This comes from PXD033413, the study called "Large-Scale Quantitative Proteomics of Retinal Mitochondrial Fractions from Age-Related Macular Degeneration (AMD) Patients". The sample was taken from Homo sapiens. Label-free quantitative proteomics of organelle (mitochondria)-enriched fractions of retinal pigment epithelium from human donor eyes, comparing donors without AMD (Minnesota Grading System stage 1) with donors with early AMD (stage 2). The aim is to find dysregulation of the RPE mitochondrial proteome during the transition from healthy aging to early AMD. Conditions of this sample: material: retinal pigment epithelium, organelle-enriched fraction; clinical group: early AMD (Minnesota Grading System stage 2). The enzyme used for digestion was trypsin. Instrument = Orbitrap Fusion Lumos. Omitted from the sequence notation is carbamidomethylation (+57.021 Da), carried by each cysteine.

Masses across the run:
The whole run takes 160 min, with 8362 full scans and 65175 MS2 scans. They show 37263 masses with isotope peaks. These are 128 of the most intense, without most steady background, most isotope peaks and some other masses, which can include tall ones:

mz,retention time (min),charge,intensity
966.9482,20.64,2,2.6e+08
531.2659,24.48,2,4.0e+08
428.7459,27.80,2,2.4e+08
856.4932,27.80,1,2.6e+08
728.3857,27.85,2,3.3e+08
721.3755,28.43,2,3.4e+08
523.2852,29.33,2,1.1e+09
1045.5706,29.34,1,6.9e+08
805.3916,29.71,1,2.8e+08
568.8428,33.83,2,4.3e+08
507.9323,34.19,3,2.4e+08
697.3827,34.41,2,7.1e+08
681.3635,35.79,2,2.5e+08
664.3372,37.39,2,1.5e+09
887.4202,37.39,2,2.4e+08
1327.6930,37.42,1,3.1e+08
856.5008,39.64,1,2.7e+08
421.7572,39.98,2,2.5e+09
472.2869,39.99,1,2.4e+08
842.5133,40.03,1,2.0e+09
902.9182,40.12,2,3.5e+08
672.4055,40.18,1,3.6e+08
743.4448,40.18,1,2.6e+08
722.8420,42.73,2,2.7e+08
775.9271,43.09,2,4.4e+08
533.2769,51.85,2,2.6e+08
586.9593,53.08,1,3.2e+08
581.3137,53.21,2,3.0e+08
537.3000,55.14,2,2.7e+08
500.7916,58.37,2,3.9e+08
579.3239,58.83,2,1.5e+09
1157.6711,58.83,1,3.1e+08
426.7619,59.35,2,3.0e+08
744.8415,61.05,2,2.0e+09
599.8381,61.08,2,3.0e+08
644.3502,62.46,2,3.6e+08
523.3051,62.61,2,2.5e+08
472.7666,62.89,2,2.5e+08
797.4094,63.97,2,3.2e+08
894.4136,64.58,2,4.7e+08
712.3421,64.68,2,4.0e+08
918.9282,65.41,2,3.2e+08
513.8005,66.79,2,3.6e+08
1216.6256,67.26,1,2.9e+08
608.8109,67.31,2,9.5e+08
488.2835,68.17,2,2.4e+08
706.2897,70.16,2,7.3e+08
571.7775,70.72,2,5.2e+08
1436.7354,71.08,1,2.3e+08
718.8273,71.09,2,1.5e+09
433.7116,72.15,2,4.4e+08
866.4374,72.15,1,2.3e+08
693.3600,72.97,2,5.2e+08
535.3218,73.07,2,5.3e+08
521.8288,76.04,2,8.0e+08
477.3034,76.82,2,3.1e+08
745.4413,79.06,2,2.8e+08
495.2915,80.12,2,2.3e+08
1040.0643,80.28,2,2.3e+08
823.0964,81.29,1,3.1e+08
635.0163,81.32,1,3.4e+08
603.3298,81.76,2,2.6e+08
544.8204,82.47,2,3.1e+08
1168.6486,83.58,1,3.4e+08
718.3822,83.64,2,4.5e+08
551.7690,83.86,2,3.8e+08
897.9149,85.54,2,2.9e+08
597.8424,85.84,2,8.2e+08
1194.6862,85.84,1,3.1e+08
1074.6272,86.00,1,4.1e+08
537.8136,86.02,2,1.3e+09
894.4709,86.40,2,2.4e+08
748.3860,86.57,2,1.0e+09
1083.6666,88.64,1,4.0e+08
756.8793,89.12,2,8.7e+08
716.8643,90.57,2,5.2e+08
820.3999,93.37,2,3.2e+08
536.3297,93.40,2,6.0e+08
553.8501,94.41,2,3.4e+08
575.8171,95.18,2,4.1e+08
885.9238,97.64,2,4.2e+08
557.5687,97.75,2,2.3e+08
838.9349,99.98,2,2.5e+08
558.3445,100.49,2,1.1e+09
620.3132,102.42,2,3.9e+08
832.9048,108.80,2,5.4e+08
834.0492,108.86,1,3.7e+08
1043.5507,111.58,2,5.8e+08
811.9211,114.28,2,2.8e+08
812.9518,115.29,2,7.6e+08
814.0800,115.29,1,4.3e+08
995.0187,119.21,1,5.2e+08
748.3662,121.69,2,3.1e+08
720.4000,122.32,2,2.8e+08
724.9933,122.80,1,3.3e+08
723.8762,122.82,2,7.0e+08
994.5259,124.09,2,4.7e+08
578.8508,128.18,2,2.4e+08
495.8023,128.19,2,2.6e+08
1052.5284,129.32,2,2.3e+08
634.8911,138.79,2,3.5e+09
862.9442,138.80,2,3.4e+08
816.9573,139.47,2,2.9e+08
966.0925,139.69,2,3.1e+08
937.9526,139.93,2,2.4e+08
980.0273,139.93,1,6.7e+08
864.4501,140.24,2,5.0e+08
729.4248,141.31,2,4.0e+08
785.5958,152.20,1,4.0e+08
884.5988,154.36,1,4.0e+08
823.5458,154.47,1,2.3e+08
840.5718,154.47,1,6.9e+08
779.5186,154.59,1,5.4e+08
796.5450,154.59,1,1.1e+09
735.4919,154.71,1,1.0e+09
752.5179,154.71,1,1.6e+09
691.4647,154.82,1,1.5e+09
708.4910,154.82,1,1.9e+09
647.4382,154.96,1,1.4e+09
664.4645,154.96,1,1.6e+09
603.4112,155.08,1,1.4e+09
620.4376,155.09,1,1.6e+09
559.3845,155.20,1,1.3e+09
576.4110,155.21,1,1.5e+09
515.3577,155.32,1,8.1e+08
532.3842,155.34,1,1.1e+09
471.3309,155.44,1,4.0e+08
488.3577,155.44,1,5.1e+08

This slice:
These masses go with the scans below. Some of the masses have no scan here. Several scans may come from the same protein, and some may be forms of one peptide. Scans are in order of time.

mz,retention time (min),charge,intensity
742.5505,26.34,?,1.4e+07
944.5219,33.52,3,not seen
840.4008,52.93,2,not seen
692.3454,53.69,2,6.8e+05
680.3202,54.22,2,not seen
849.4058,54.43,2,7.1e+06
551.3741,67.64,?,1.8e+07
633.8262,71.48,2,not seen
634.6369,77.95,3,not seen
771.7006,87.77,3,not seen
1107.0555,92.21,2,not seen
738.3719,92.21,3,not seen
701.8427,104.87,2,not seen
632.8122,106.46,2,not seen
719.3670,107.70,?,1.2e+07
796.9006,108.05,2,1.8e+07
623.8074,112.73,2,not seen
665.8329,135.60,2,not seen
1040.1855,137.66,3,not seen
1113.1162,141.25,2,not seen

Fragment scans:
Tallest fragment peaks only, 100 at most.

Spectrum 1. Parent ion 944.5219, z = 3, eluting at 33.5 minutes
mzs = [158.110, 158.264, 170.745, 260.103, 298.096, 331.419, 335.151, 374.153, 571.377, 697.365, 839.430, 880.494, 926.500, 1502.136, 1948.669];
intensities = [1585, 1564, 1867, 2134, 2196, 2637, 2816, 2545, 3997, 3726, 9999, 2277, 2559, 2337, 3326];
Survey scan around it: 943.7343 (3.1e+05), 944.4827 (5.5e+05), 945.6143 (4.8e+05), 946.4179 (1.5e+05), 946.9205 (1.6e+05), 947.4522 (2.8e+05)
Candidate: ELSISKHLAQNLIDDGPVRPSVWKK selected as M+1
Reliability: 60%
Alternatives: something else, 40%
Source protein: Transient receptor potential cation channel subfamily M member 7 (TRPM7, Q96QT4), if the peptide is right
Marked peaks: b15(2+) 839.430; y16(2+) 926.500

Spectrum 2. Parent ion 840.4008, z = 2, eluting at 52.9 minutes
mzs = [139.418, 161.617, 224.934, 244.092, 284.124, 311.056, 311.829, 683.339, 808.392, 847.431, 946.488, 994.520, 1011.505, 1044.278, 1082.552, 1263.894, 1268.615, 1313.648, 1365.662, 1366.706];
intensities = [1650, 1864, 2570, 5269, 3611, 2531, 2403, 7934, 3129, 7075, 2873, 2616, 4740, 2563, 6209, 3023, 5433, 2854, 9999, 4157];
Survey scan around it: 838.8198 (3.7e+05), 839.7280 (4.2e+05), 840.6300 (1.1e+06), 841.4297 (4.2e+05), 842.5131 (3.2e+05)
Candidate: AGDAPGEAEAD(-h2o)GAGLQLR
Reliability: 30%
Alternatives: AGDAPGEAE(-h2o)ADGAGLQLR, 5%; something else, 65%
Source protein: Monocarboxylate transporter 3 (SLC16A8, O95907), if the peptide is right
Marked peaks for the first candidate: b3 244.092; DAP internal 284.124; y14(2+) 683.339; y10 1011.505; y11 1082.552; y13 1268.615; y14 1365.662

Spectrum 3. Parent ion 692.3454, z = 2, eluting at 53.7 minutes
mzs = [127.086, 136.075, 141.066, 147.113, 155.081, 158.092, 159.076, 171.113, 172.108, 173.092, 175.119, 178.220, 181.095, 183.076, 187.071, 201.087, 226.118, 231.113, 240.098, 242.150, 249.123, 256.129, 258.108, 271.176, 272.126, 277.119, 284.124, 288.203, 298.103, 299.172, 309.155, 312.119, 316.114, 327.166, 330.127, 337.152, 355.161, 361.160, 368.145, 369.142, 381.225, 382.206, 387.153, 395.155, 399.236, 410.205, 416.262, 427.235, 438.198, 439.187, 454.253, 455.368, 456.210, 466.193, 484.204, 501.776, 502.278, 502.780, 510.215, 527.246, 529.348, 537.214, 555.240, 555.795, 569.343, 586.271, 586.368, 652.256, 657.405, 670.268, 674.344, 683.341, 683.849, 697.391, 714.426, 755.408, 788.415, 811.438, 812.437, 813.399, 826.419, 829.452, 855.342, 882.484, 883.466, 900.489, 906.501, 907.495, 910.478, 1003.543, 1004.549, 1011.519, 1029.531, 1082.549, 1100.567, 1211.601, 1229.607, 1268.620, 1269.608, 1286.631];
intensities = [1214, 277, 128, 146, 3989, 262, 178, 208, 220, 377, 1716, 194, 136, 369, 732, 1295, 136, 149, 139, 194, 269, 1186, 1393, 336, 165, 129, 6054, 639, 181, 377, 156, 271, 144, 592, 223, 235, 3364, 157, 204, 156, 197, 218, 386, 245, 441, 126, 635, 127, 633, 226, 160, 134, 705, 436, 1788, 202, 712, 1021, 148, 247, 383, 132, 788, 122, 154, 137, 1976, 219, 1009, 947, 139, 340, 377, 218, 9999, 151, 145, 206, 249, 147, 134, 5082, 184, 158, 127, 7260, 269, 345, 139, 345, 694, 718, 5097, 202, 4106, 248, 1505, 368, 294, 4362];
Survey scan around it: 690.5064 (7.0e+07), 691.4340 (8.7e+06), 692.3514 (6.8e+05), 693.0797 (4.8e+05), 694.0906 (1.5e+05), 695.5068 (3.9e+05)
Candidate: PGEAEADGAGLQLR
Reliability: 99%
Source protein: Monocarboxylate transporter 3 (SLC16A8, O95907)
Marked peaks: a2 127.086; b2 155.081; y1-17 158.092; GE-28 internal 159.076; GL internal 171.113; EA-28 internal 173.092; y1 175.119; EA-18 internal 183.076; GE internal 187.071; EA internal 201.087; GEA-18 internal 240.098; LQ internal 242.150; a3 256.129; GEA internal 258.108; y2-17 271.176; AEA internal 272.126; b3 284.124; y2 288.203; EAD-18 internal 298.103; GLQ internal 299.172; EAE-18 internal 312.119; EAD internal 316.114; a4 327.166; EAE internal 330.127; b4-18 337.152; b4 355.161; GEAE internal 387.153; y3-17 399.236; y3 416.262; a5 456.210; b5-18 466.193; b5 484.204; a6 527.246; y4 529.348; b6 555.240; y5-17 569.343; y5 586.368; b7-18 652.256; y6 657.405; b7 670.268; prec-18(2+) 683.341; y7 714.426; y8-18 811.438; y8 829.452; b10 855.342; y9-18 882.484; y9-17 883.466; y9 900.489; y10-18 1011.519; y10 1029.531; y11-18 1082.549; y11 1100.567; y12-18 1211.601; y12 1229.607; y13-18 1268.620; y13-17 1269.608; y13 1286.631

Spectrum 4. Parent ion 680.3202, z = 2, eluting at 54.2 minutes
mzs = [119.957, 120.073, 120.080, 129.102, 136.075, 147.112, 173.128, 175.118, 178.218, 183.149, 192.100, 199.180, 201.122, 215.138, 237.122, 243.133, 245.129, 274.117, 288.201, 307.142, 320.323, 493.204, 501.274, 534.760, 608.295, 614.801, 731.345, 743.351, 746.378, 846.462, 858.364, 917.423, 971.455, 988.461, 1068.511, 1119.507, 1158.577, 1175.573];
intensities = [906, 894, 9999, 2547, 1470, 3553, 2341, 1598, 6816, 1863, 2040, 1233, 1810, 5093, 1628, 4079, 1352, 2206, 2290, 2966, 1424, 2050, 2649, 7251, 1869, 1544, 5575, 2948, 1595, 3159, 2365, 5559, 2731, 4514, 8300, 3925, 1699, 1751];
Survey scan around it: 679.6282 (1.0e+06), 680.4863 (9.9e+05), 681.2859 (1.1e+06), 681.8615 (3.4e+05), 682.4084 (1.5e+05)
Candidate: GSFPLDHLGECK
Reliability: 99%
Source protein: Cytochrome c oxidase assembly protein COX19 (COX19, Q49B96)
Marked peaks: F immonium 120.080; y1-18 129.102; y1 147.112; b3-18 274.117; y2 307.142; y4 493.204; y9(2+) 534.760; y10(2+) 608.295; y6 743.351; y7 858.364; y8 971.455; y9 1068.511

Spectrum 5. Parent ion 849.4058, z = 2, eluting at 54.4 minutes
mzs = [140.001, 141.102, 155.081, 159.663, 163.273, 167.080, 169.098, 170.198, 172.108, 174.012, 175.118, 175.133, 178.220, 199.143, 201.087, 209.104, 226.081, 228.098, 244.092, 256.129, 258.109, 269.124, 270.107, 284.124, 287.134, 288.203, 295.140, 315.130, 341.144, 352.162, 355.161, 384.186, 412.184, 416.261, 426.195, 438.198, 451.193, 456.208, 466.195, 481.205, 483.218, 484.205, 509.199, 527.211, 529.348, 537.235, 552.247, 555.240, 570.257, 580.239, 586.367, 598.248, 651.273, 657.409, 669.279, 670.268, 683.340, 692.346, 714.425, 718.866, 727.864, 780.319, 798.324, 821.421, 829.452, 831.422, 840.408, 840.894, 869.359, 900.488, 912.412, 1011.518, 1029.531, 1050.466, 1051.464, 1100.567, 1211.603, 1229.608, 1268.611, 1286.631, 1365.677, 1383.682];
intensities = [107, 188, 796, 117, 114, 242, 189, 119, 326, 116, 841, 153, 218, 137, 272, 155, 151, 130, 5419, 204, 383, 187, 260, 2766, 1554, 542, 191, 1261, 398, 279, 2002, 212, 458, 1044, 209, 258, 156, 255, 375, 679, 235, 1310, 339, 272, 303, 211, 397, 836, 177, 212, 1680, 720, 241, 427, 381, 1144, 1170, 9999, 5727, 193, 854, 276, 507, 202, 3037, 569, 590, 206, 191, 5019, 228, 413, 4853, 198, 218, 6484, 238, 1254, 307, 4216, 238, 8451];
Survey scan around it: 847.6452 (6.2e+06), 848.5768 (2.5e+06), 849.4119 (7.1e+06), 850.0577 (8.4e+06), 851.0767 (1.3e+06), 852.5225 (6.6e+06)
Relative to scan 3, the neutral mass is about 314.12 Da heavier. The peaks in common include that scan's y6, y7, y8, y9, y10, y11, y12 and y13. Shifted by that mass: that scan's b3 to 598.248 (b7 here), b4 to 669.279 (b8 here), b5 to 798.324 (b9 here), b6 to 869.359 (b10 here).
Candidate: AGDAPGEAEADGAGLQLR
Reliability: 99%
Source protein: Monocarboxylate transporter 3 (SLC16A8, O95907)
Marked peaks: AP-28 internal 141.102; PG internal 155.081; AP internal 169.098; y1 175.118; EA internal 201.087; b3-18 226.081; b3 244.092; GEA internal 258.109; DAP internal 284.124; a4 287.134; y2 288.203; b4 315.130; GDAP internal 341.144; APGE internal 355.161; a5 384.186; b5 412.184; y3 416.261; b6-18 451.193; PGEAE internal 484.205; y4 529.348; PGEAEA internal 555.240; b7-18 580.239; y5 586.367; b7 598.248; b8-18 651.273; y6 657.409; b8 669.279; y14-18(2+) 683.340; y14(2+) 692.346; y7 714.425; y15-18(2+) 718.866; y15(2+) 727.864; b9-18 780.319; b9 798.324; y8 829.452; prec-18(2+) 840.408; prec-17(2+) 840.894; b10 869.359; y9 900.488; y10-18 1011.518; y10 1029.531; y11 1100.567; y12-18 1211.603; y12 1229.608; y13-18 1268.611; y13 1286.631; y14-18 1365.677; y14 1383.682

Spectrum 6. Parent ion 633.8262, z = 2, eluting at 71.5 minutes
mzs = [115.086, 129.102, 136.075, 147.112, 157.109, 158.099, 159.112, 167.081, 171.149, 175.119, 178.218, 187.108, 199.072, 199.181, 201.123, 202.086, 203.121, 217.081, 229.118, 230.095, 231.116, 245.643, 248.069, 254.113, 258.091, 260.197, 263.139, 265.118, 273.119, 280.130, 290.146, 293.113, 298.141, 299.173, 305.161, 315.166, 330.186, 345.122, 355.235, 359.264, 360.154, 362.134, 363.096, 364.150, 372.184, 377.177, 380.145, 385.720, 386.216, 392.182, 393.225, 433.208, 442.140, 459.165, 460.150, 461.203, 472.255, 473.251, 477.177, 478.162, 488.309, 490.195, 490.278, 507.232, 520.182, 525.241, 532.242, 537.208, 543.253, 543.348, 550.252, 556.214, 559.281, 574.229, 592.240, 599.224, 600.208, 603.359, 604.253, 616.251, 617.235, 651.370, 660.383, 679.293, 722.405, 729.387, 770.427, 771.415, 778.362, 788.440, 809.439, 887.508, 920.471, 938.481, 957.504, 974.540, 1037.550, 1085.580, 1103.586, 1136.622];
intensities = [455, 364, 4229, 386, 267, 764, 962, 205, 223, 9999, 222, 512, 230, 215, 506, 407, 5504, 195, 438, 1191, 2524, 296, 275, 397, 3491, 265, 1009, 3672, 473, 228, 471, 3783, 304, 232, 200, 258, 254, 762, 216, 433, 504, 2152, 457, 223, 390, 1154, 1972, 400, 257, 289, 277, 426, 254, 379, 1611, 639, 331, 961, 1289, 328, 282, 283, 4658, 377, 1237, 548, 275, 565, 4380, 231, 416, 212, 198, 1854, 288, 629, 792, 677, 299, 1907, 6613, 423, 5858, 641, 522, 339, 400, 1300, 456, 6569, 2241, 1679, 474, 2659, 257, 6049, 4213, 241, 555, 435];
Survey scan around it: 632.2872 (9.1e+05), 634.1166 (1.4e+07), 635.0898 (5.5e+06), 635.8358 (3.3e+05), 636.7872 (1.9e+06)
Candidate: YESVQGLPAFR
Reliability: 99%
Source protein: Lysosome membrane protein 2 (SCARB2, Q14108)
Marked peaks: Y immonium 136.075; y1-18 157.109; SV-28 internal 159.112; y1 175.119; SV internal 187.108; ES-18 internal 199.072; ES internal 217.081; a2 265.118; b2 293.113; QGL internal 299.173; y2-17 305.161; SVQ internal 315.166; b3-18 362.134; b3 380.145; y3 393.225; b4-18 461.203; y4-17 473.251; y4 490.278; y5 603.359; y6 660.383; y7-17 771.415; y7 788.440; y8 887.508; y9 974.540; y10-18 1085.580; y10 1103.586

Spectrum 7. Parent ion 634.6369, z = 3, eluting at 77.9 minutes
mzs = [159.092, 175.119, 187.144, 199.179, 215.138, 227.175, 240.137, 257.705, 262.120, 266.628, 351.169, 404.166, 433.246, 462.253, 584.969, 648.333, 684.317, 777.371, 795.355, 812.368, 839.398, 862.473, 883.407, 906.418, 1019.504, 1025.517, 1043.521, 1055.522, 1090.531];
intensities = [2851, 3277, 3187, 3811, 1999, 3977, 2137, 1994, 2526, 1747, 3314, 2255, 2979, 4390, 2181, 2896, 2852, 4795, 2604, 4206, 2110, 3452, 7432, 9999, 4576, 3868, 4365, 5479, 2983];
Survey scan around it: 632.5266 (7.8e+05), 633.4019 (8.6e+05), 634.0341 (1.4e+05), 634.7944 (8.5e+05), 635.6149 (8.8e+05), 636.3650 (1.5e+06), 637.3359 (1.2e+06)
Candidate: LGDHFNQAIEEWSVEK
Reliability: 90%
Source protein: Transient receptor potential cation channel subfamily M member 7 (TRPM7, Q96QT4)
Marked peaks: W immonium 159.092; FN internal 262.120; y4 462.253; y5 648.333; b6 684.317; y6 777.371; b7-17 795.355; b7 812.368; b8 883.407; y7 906.418; y8 1019.504; y9 1090.531

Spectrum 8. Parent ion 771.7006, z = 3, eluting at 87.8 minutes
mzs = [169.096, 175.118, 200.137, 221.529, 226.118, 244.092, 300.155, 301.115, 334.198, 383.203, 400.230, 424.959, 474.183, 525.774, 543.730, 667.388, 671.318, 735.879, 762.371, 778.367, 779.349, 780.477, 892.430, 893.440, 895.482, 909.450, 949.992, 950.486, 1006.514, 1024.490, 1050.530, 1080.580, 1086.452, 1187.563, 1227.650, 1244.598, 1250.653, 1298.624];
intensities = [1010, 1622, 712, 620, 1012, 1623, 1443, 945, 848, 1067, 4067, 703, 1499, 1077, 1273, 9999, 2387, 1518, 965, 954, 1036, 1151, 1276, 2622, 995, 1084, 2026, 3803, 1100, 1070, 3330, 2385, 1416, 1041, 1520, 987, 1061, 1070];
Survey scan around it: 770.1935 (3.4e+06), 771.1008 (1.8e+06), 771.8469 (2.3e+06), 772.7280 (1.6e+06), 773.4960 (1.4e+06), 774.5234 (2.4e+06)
Candidate: DDKDPQCNIFGQDLPAVPQR
Reliability: 90%
Source protein: Transient receptor potential cation channel subfamily M member 7 (TRPM7, Q96QT4)
Marked peaks: PA internal 169.096; y1 175.118; PQ internal 226.118; QD internal 244.092; GQD internal 301.115; y6(2+) 334.198; y3-17 383.203; y3 400.230; b4 474.183; b9(2+) 543.730; y6 667.388; y7 780.477; y10 1080.580; b9 1086.452; y11 1227.650

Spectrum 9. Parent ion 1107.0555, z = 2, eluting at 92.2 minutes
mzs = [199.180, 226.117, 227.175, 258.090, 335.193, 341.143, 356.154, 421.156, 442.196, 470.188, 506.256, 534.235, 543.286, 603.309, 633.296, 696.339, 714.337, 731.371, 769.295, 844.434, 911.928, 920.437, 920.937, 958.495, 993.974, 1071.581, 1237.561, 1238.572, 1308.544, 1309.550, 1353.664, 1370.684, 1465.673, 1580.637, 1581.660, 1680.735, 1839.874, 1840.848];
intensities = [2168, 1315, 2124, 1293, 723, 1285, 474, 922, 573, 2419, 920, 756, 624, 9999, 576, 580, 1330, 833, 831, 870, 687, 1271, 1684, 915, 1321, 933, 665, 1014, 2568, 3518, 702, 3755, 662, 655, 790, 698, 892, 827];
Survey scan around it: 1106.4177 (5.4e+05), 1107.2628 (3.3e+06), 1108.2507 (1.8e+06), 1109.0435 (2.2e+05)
Candidate: IIFPQDEPSDLNLQPGNSTK
Reliability: 90%
Source protein: Transient receptor potential cation channel subfamily M member 7 (TRPM7, Q96QT4)
Marked peaks: a2 199.180; PQ internal 226.117; b2 227.175; y3 335.193; PQD internal 341.143; PGNS internal 356.154; PQDE internal 470.188; y5 506.256; y6 603.309; y7-17 714.337; y7 731.371; y17-17(2+) 911.928; y17(2+) 920.437; y17(2+)+i 920.937; y9 958.495; y18(2+) 993.974; y10 1071.581; y13-17 1353.664; y13 1370.684; y17 1839.874

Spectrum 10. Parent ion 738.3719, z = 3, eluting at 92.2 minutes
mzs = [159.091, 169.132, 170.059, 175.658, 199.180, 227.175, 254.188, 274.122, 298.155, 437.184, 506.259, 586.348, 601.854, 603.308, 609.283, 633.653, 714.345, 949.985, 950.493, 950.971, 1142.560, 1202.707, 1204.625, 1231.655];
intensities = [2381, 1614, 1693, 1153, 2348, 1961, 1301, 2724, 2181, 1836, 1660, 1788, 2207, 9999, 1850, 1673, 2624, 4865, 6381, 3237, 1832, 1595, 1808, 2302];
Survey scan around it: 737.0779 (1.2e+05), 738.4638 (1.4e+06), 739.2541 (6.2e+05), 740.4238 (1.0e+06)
Same neutral mass as scan 9, in a different charge state and at about the same time. Shared peaks include scan 9's b2, y5 and y6.
Candidate: IIFPQDEPSDLNLQPGNSTK
Reliability: 60%
Alternatives: something else, 40%
Source protein: Transient receptor potential cation channel subfamily M member 7 (TRPM7, Q96QT4), if the peptide is right
Marked peaks: a2 199.180; b2 227.175; y5 506.259; y6 603.308; y7-17 714.345

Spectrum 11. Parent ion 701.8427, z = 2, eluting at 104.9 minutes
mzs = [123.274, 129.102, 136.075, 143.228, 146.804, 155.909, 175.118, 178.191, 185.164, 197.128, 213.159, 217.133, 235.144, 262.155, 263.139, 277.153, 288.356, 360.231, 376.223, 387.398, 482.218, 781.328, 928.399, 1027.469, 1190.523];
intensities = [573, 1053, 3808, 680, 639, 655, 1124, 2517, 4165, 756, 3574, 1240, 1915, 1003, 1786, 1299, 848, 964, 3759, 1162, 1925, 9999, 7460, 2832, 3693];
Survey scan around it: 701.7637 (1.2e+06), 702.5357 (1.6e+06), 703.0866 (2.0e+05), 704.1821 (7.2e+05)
Candidate: VLYVFPSDFCR
Reliability: 99%
Source protein: Lysosome membrane protein 2 (SCARB2, Q14108)
Marked peaks: Y immonium 136.075; y1 175.118; a2 185.164; b2 213.159; YV-28 internal 235.144; YV internal 263.139; LY internal 277.153; b3 376.223; y3 482.218; y6 781.328; y7 928.399; y8 1027.469; y9 1190.523

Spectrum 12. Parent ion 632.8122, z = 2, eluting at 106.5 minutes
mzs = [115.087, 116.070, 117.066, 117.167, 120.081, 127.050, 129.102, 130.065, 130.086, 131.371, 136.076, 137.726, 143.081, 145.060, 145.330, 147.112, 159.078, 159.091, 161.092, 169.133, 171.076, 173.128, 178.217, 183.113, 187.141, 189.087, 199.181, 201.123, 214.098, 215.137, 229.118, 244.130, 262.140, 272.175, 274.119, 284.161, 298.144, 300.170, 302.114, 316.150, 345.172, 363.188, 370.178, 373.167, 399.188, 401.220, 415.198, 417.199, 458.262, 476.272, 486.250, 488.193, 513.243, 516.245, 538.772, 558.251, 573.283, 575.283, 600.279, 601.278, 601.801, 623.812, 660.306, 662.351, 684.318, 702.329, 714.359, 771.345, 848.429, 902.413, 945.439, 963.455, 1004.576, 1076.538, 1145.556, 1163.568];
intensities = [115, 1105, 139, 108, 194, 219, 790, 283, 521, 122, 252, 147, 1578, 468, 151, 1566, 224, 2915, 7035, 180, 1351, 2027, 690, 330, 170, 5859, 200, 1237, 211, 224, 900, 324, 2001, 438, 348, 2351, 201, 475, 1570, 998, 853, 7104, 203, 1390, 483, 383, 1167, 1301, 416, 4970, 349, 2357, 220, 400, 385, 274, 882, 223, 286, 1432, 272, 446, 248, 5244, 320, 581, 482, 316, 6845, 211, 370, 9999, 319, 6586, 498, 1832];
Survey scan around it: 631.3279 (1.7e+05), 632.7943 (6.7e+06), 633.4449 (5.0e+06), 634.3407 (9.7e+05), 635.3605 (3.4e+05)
Candidate: TSLDWWITDK
Reliability: 99%
Source protein: Lysosome membrane protein 2 (SCARB2, Q14108)
Marked peaks: y1-18 129.102; y1-17 130.086; y1 147.112; W immonium 159.091; a2 161.092; b2-18 171.076; SL-28 internal 173.128; SL-18 internal 183.113; b2 189.087; SL internal 201.123; IT internal 215.137; LD internal 229.118; y2-18 244.130; y2 262.140; WI-28 internal 272.175; DW-28 internal 274.119; b3-18 284.161; WI internal 300.170; DW internal 302.114; SLD internal 316.150; y3-18 345.172; y3 363.188; WW internal 373.167; b4-18 399.188; WIT internal 401.220; LDW internal 415.198; b4 417.199; y4-18 458.262; y4 476.272; WWI internal 486.250; DWW internal 488.193; WITD internal 516.245; y8(2+) 538.772; y9-18(2+) 573.283; LDWW internal 601.278; prec-18(2+) 623.812; y5 662.351; b6-18 771.345; y6 848.429; y7-18 945.439; y7 963.455; y8 1076.538; y9-18 1145.556; y9 1163.568

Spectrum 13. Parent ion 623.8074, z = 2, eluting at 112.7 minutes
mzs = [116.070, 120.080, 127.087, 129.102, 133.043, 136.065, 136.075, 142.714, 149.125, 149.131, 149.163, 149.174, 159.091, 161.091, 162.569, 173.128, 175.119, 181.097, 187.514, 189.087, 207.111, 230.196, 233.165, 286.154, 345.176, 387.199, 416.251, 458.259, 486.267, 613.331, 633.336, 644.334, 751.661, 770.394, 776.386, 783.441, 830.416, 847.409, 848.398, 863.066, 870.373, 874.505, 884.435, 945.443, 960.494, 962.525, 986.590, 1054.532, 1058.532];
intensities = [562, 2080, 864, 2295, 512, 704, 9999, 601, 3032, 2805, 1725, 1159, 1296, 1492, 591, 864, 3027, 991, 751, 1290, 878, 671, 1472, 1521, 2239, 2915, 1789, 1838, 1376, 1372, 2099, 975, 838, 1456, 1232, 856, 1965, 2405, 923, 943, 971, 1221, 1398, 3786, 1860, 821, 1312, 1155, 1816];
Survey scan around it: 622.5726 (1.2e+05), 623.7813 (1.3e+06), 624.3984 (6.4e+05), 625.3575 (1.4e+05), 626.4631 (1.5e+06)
Against scan 12, this peptide measures about 18.01 Da lighter. The peaks in common include scan 12's b2. Shifted by that mass: that scan's y3 to 345.176, y4 to 458.259, y5 to 644.334, y6 to 830.416, y7 to 945.443.
Candidate: TSLDWWITD(-h2o)K
Reliability: 60%
Alternatives: TSLDWWIT(-h2o)DK, 30%
Source protein: Lysosome membrane protein 2 (SCARB2, Q14108)
Marked peaks for the first candidate: y1-18 129.102; W immonium 159.091; a2 161.091; b2 189.087; y3 345.176; y4 458.259; y5 644.334; y6 830.416; b7-18 884.435; y7 945.443; y8 1058.532

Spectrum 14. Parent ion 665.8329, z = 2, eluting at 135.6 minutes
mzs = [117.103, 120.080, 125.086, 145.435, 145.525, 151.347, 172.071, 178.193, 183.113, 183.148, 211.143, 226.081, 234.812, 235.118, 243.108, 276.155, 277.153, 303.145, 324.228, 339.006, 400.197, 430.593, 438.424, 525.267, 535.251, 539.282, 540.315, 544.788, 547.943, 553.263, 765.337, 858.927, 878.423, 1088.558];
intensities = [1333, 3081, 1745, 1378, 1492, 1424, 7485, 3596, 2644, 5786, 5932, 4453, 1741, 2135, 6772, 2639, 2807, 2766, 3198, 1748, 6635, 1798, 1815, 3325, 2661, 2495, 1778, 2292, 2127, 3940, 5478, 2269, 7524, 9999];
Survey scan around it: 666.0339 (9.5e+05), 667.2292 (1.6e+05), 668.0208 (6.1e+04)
Candidate: NGAPIIMSFPHF
Reliability: 99%
Source protein: Lysosome membrane protein 2 (SCARB2, Q14108)
Marked peaks: F immonium 120.080; b2 172.071; PI-28 internal 183.148; PI internal 211.143; b3-17 226.081; PH internal 235.118; b3 243.108; y2 303.145; PII internal 324.228; y3 400.197; y9(2+) 544.788; y6 765.337; y7 878.423; y9 1088.558

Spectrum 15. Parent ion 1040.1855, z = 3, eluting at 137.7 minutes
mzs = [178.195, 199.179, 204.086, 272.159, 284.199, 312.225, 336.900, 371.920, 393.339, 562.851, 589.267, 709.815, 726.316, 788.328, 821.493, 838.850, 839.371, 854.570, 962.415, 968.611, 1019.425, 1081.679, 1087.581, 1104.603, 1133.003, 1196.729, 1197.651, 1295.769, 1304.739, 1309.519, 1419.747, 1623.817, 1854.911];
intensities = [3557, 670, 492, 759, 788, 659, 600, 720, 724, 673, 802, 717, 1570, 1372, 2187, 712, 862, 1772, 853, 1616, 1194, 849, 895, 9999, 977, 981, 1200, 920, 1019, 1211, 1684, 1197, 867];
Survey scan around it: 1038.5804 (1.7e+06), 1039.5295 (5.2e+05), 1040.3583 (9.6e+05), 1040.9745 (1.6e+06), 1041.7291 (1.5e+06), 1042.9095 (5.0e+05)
Candidate: SAIEGMHPNQEDHETFVDINPLTGIILK
Reliability: 90%
Source protein: Lysosome membrane protein 2 (SCARB2, Q14108)
Marked peaks: b3 272.159; b6 589.267; b7 726.316; b14(2+) 788.328; b15(2+) 838.850; y8 854.570; y9 968.611; b18(2+) 1019.425; y10 1081.679; b20(2+) 1133.003; y11 1196.729; y12 1295.769

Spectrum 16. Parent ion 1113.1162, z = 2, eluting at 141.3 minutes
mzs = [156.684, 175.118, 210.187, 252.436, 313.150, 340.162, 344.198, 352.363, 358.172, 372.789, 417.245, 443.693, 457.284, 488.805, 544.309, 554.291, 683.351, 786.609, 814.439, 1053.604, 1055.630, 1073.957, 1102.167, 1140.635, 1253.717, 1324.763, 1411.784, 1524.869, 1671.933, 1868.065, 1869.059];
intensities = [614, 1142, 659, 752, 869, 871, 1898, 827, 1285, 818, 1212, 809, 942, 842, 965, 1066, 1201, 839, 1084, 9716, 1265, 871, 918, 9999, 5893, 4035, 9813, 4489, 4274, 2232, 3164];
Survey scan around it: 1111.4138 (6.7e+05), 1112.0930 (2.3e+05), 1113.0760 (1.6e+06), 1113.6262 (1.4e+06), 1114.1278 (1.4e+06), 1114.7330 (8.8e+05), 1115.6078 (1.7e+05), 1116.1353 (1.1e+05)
Candidate: AAAGSPVFLSALSPLGQQLLER
Reliability: 90%
Source protein: Monocarboxylate transporter 3 (SLC16A8, O95907)
Marked peaks: y1 175.118; AGSP internal 313.150; b5-18 340.162; PVF internal 344.198; b5 358.172; y3 417.245; PVFLS internal 544.309; b7 554.291; b8-18 683.351; b9 814.439; y9 1053.604; y10 1140.635; y11 1253.717; y12 1324.763; y13 1411.784; y14 1524.869; y15 1671.933; y17 1868.065; y17+i 1869.059

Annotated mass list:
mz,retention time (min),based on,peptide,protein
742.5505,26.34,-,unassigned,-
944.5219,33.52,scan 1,ELSISKHLAQNLIDDGPVRPSVWKK selected as M+1 (uncertain),"TRPM7, if the peptide is right"
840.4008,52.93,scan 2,AGDAPGEAEAD(-h2o)GAGLQLR (only a guess),"SLC16A8, if the peptide is right"
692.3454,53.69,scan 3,PGEAEADGAGLQLR,SLC16A8
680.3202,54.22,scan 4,GSFPLDHLGECK,COX19
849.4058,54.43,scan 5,AGDAPGEAEADGAGLQLR,SLC16A8
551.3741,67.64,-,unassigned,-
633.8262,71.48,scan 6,YESVQGLPAFR,SCARB2
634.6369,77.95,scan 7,LGDHFNQAIEEWSVEK,TRPM7
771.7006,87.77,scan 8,DDKDPQCNIFGQDLPAVPQR,TRPM7
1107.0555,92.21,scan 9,IIFPQDEPSDLNLQPGNSTK,TRPM7
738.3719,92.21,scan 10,IIFPQDEPSDLNLQPGNSTK (uncertain),"TRPM7, if the peptide is right"
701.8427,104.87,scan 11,VLYVFPSDFCR,SCARB2
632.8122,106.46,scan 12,TSLDWWITDK,SCARB2
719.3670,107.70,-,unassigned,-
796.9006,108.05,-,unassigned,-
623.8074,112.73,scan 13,TSLDWWITD(-h2o)K (site uncertain),SCARB2
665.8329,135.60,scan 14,NGAPIIMSFPHF,SCARB2
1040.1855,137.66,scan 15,SAIEGMHPNQEDHETFVDINPLTGIILK,SCARB2
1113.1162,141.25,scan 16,AAAGSPVFLSALSPLGQQLLER,SLC16A8

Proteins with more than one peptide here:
- Scans 3, 5 and 16: 3 peptides of Monocarboxylate transporter 3 (SLC16A8, O95907). These scans cover residues 149-170 and 213-230 of its 504 residues. Scan 2 may belong here too.
- Scans 6, 11, 12, 13, 14 and 15: 5 peptides of Lysosome membrane protein 2 (SCARB2, Q14108). These scans cover residues 235-244, 265-275, 284-294, 331-342 and 351-378 of its 478 residues.
- Scans 7, 8 and 9: 3 peptides of Transient receptor potential cation channel subfamily M member 7 (TRPM7, Q96QT4). These scans cover residues 67-82, 1321-1340 and 1834-1853 of its 1865 residues. Scans 1 and 10 may belong here too.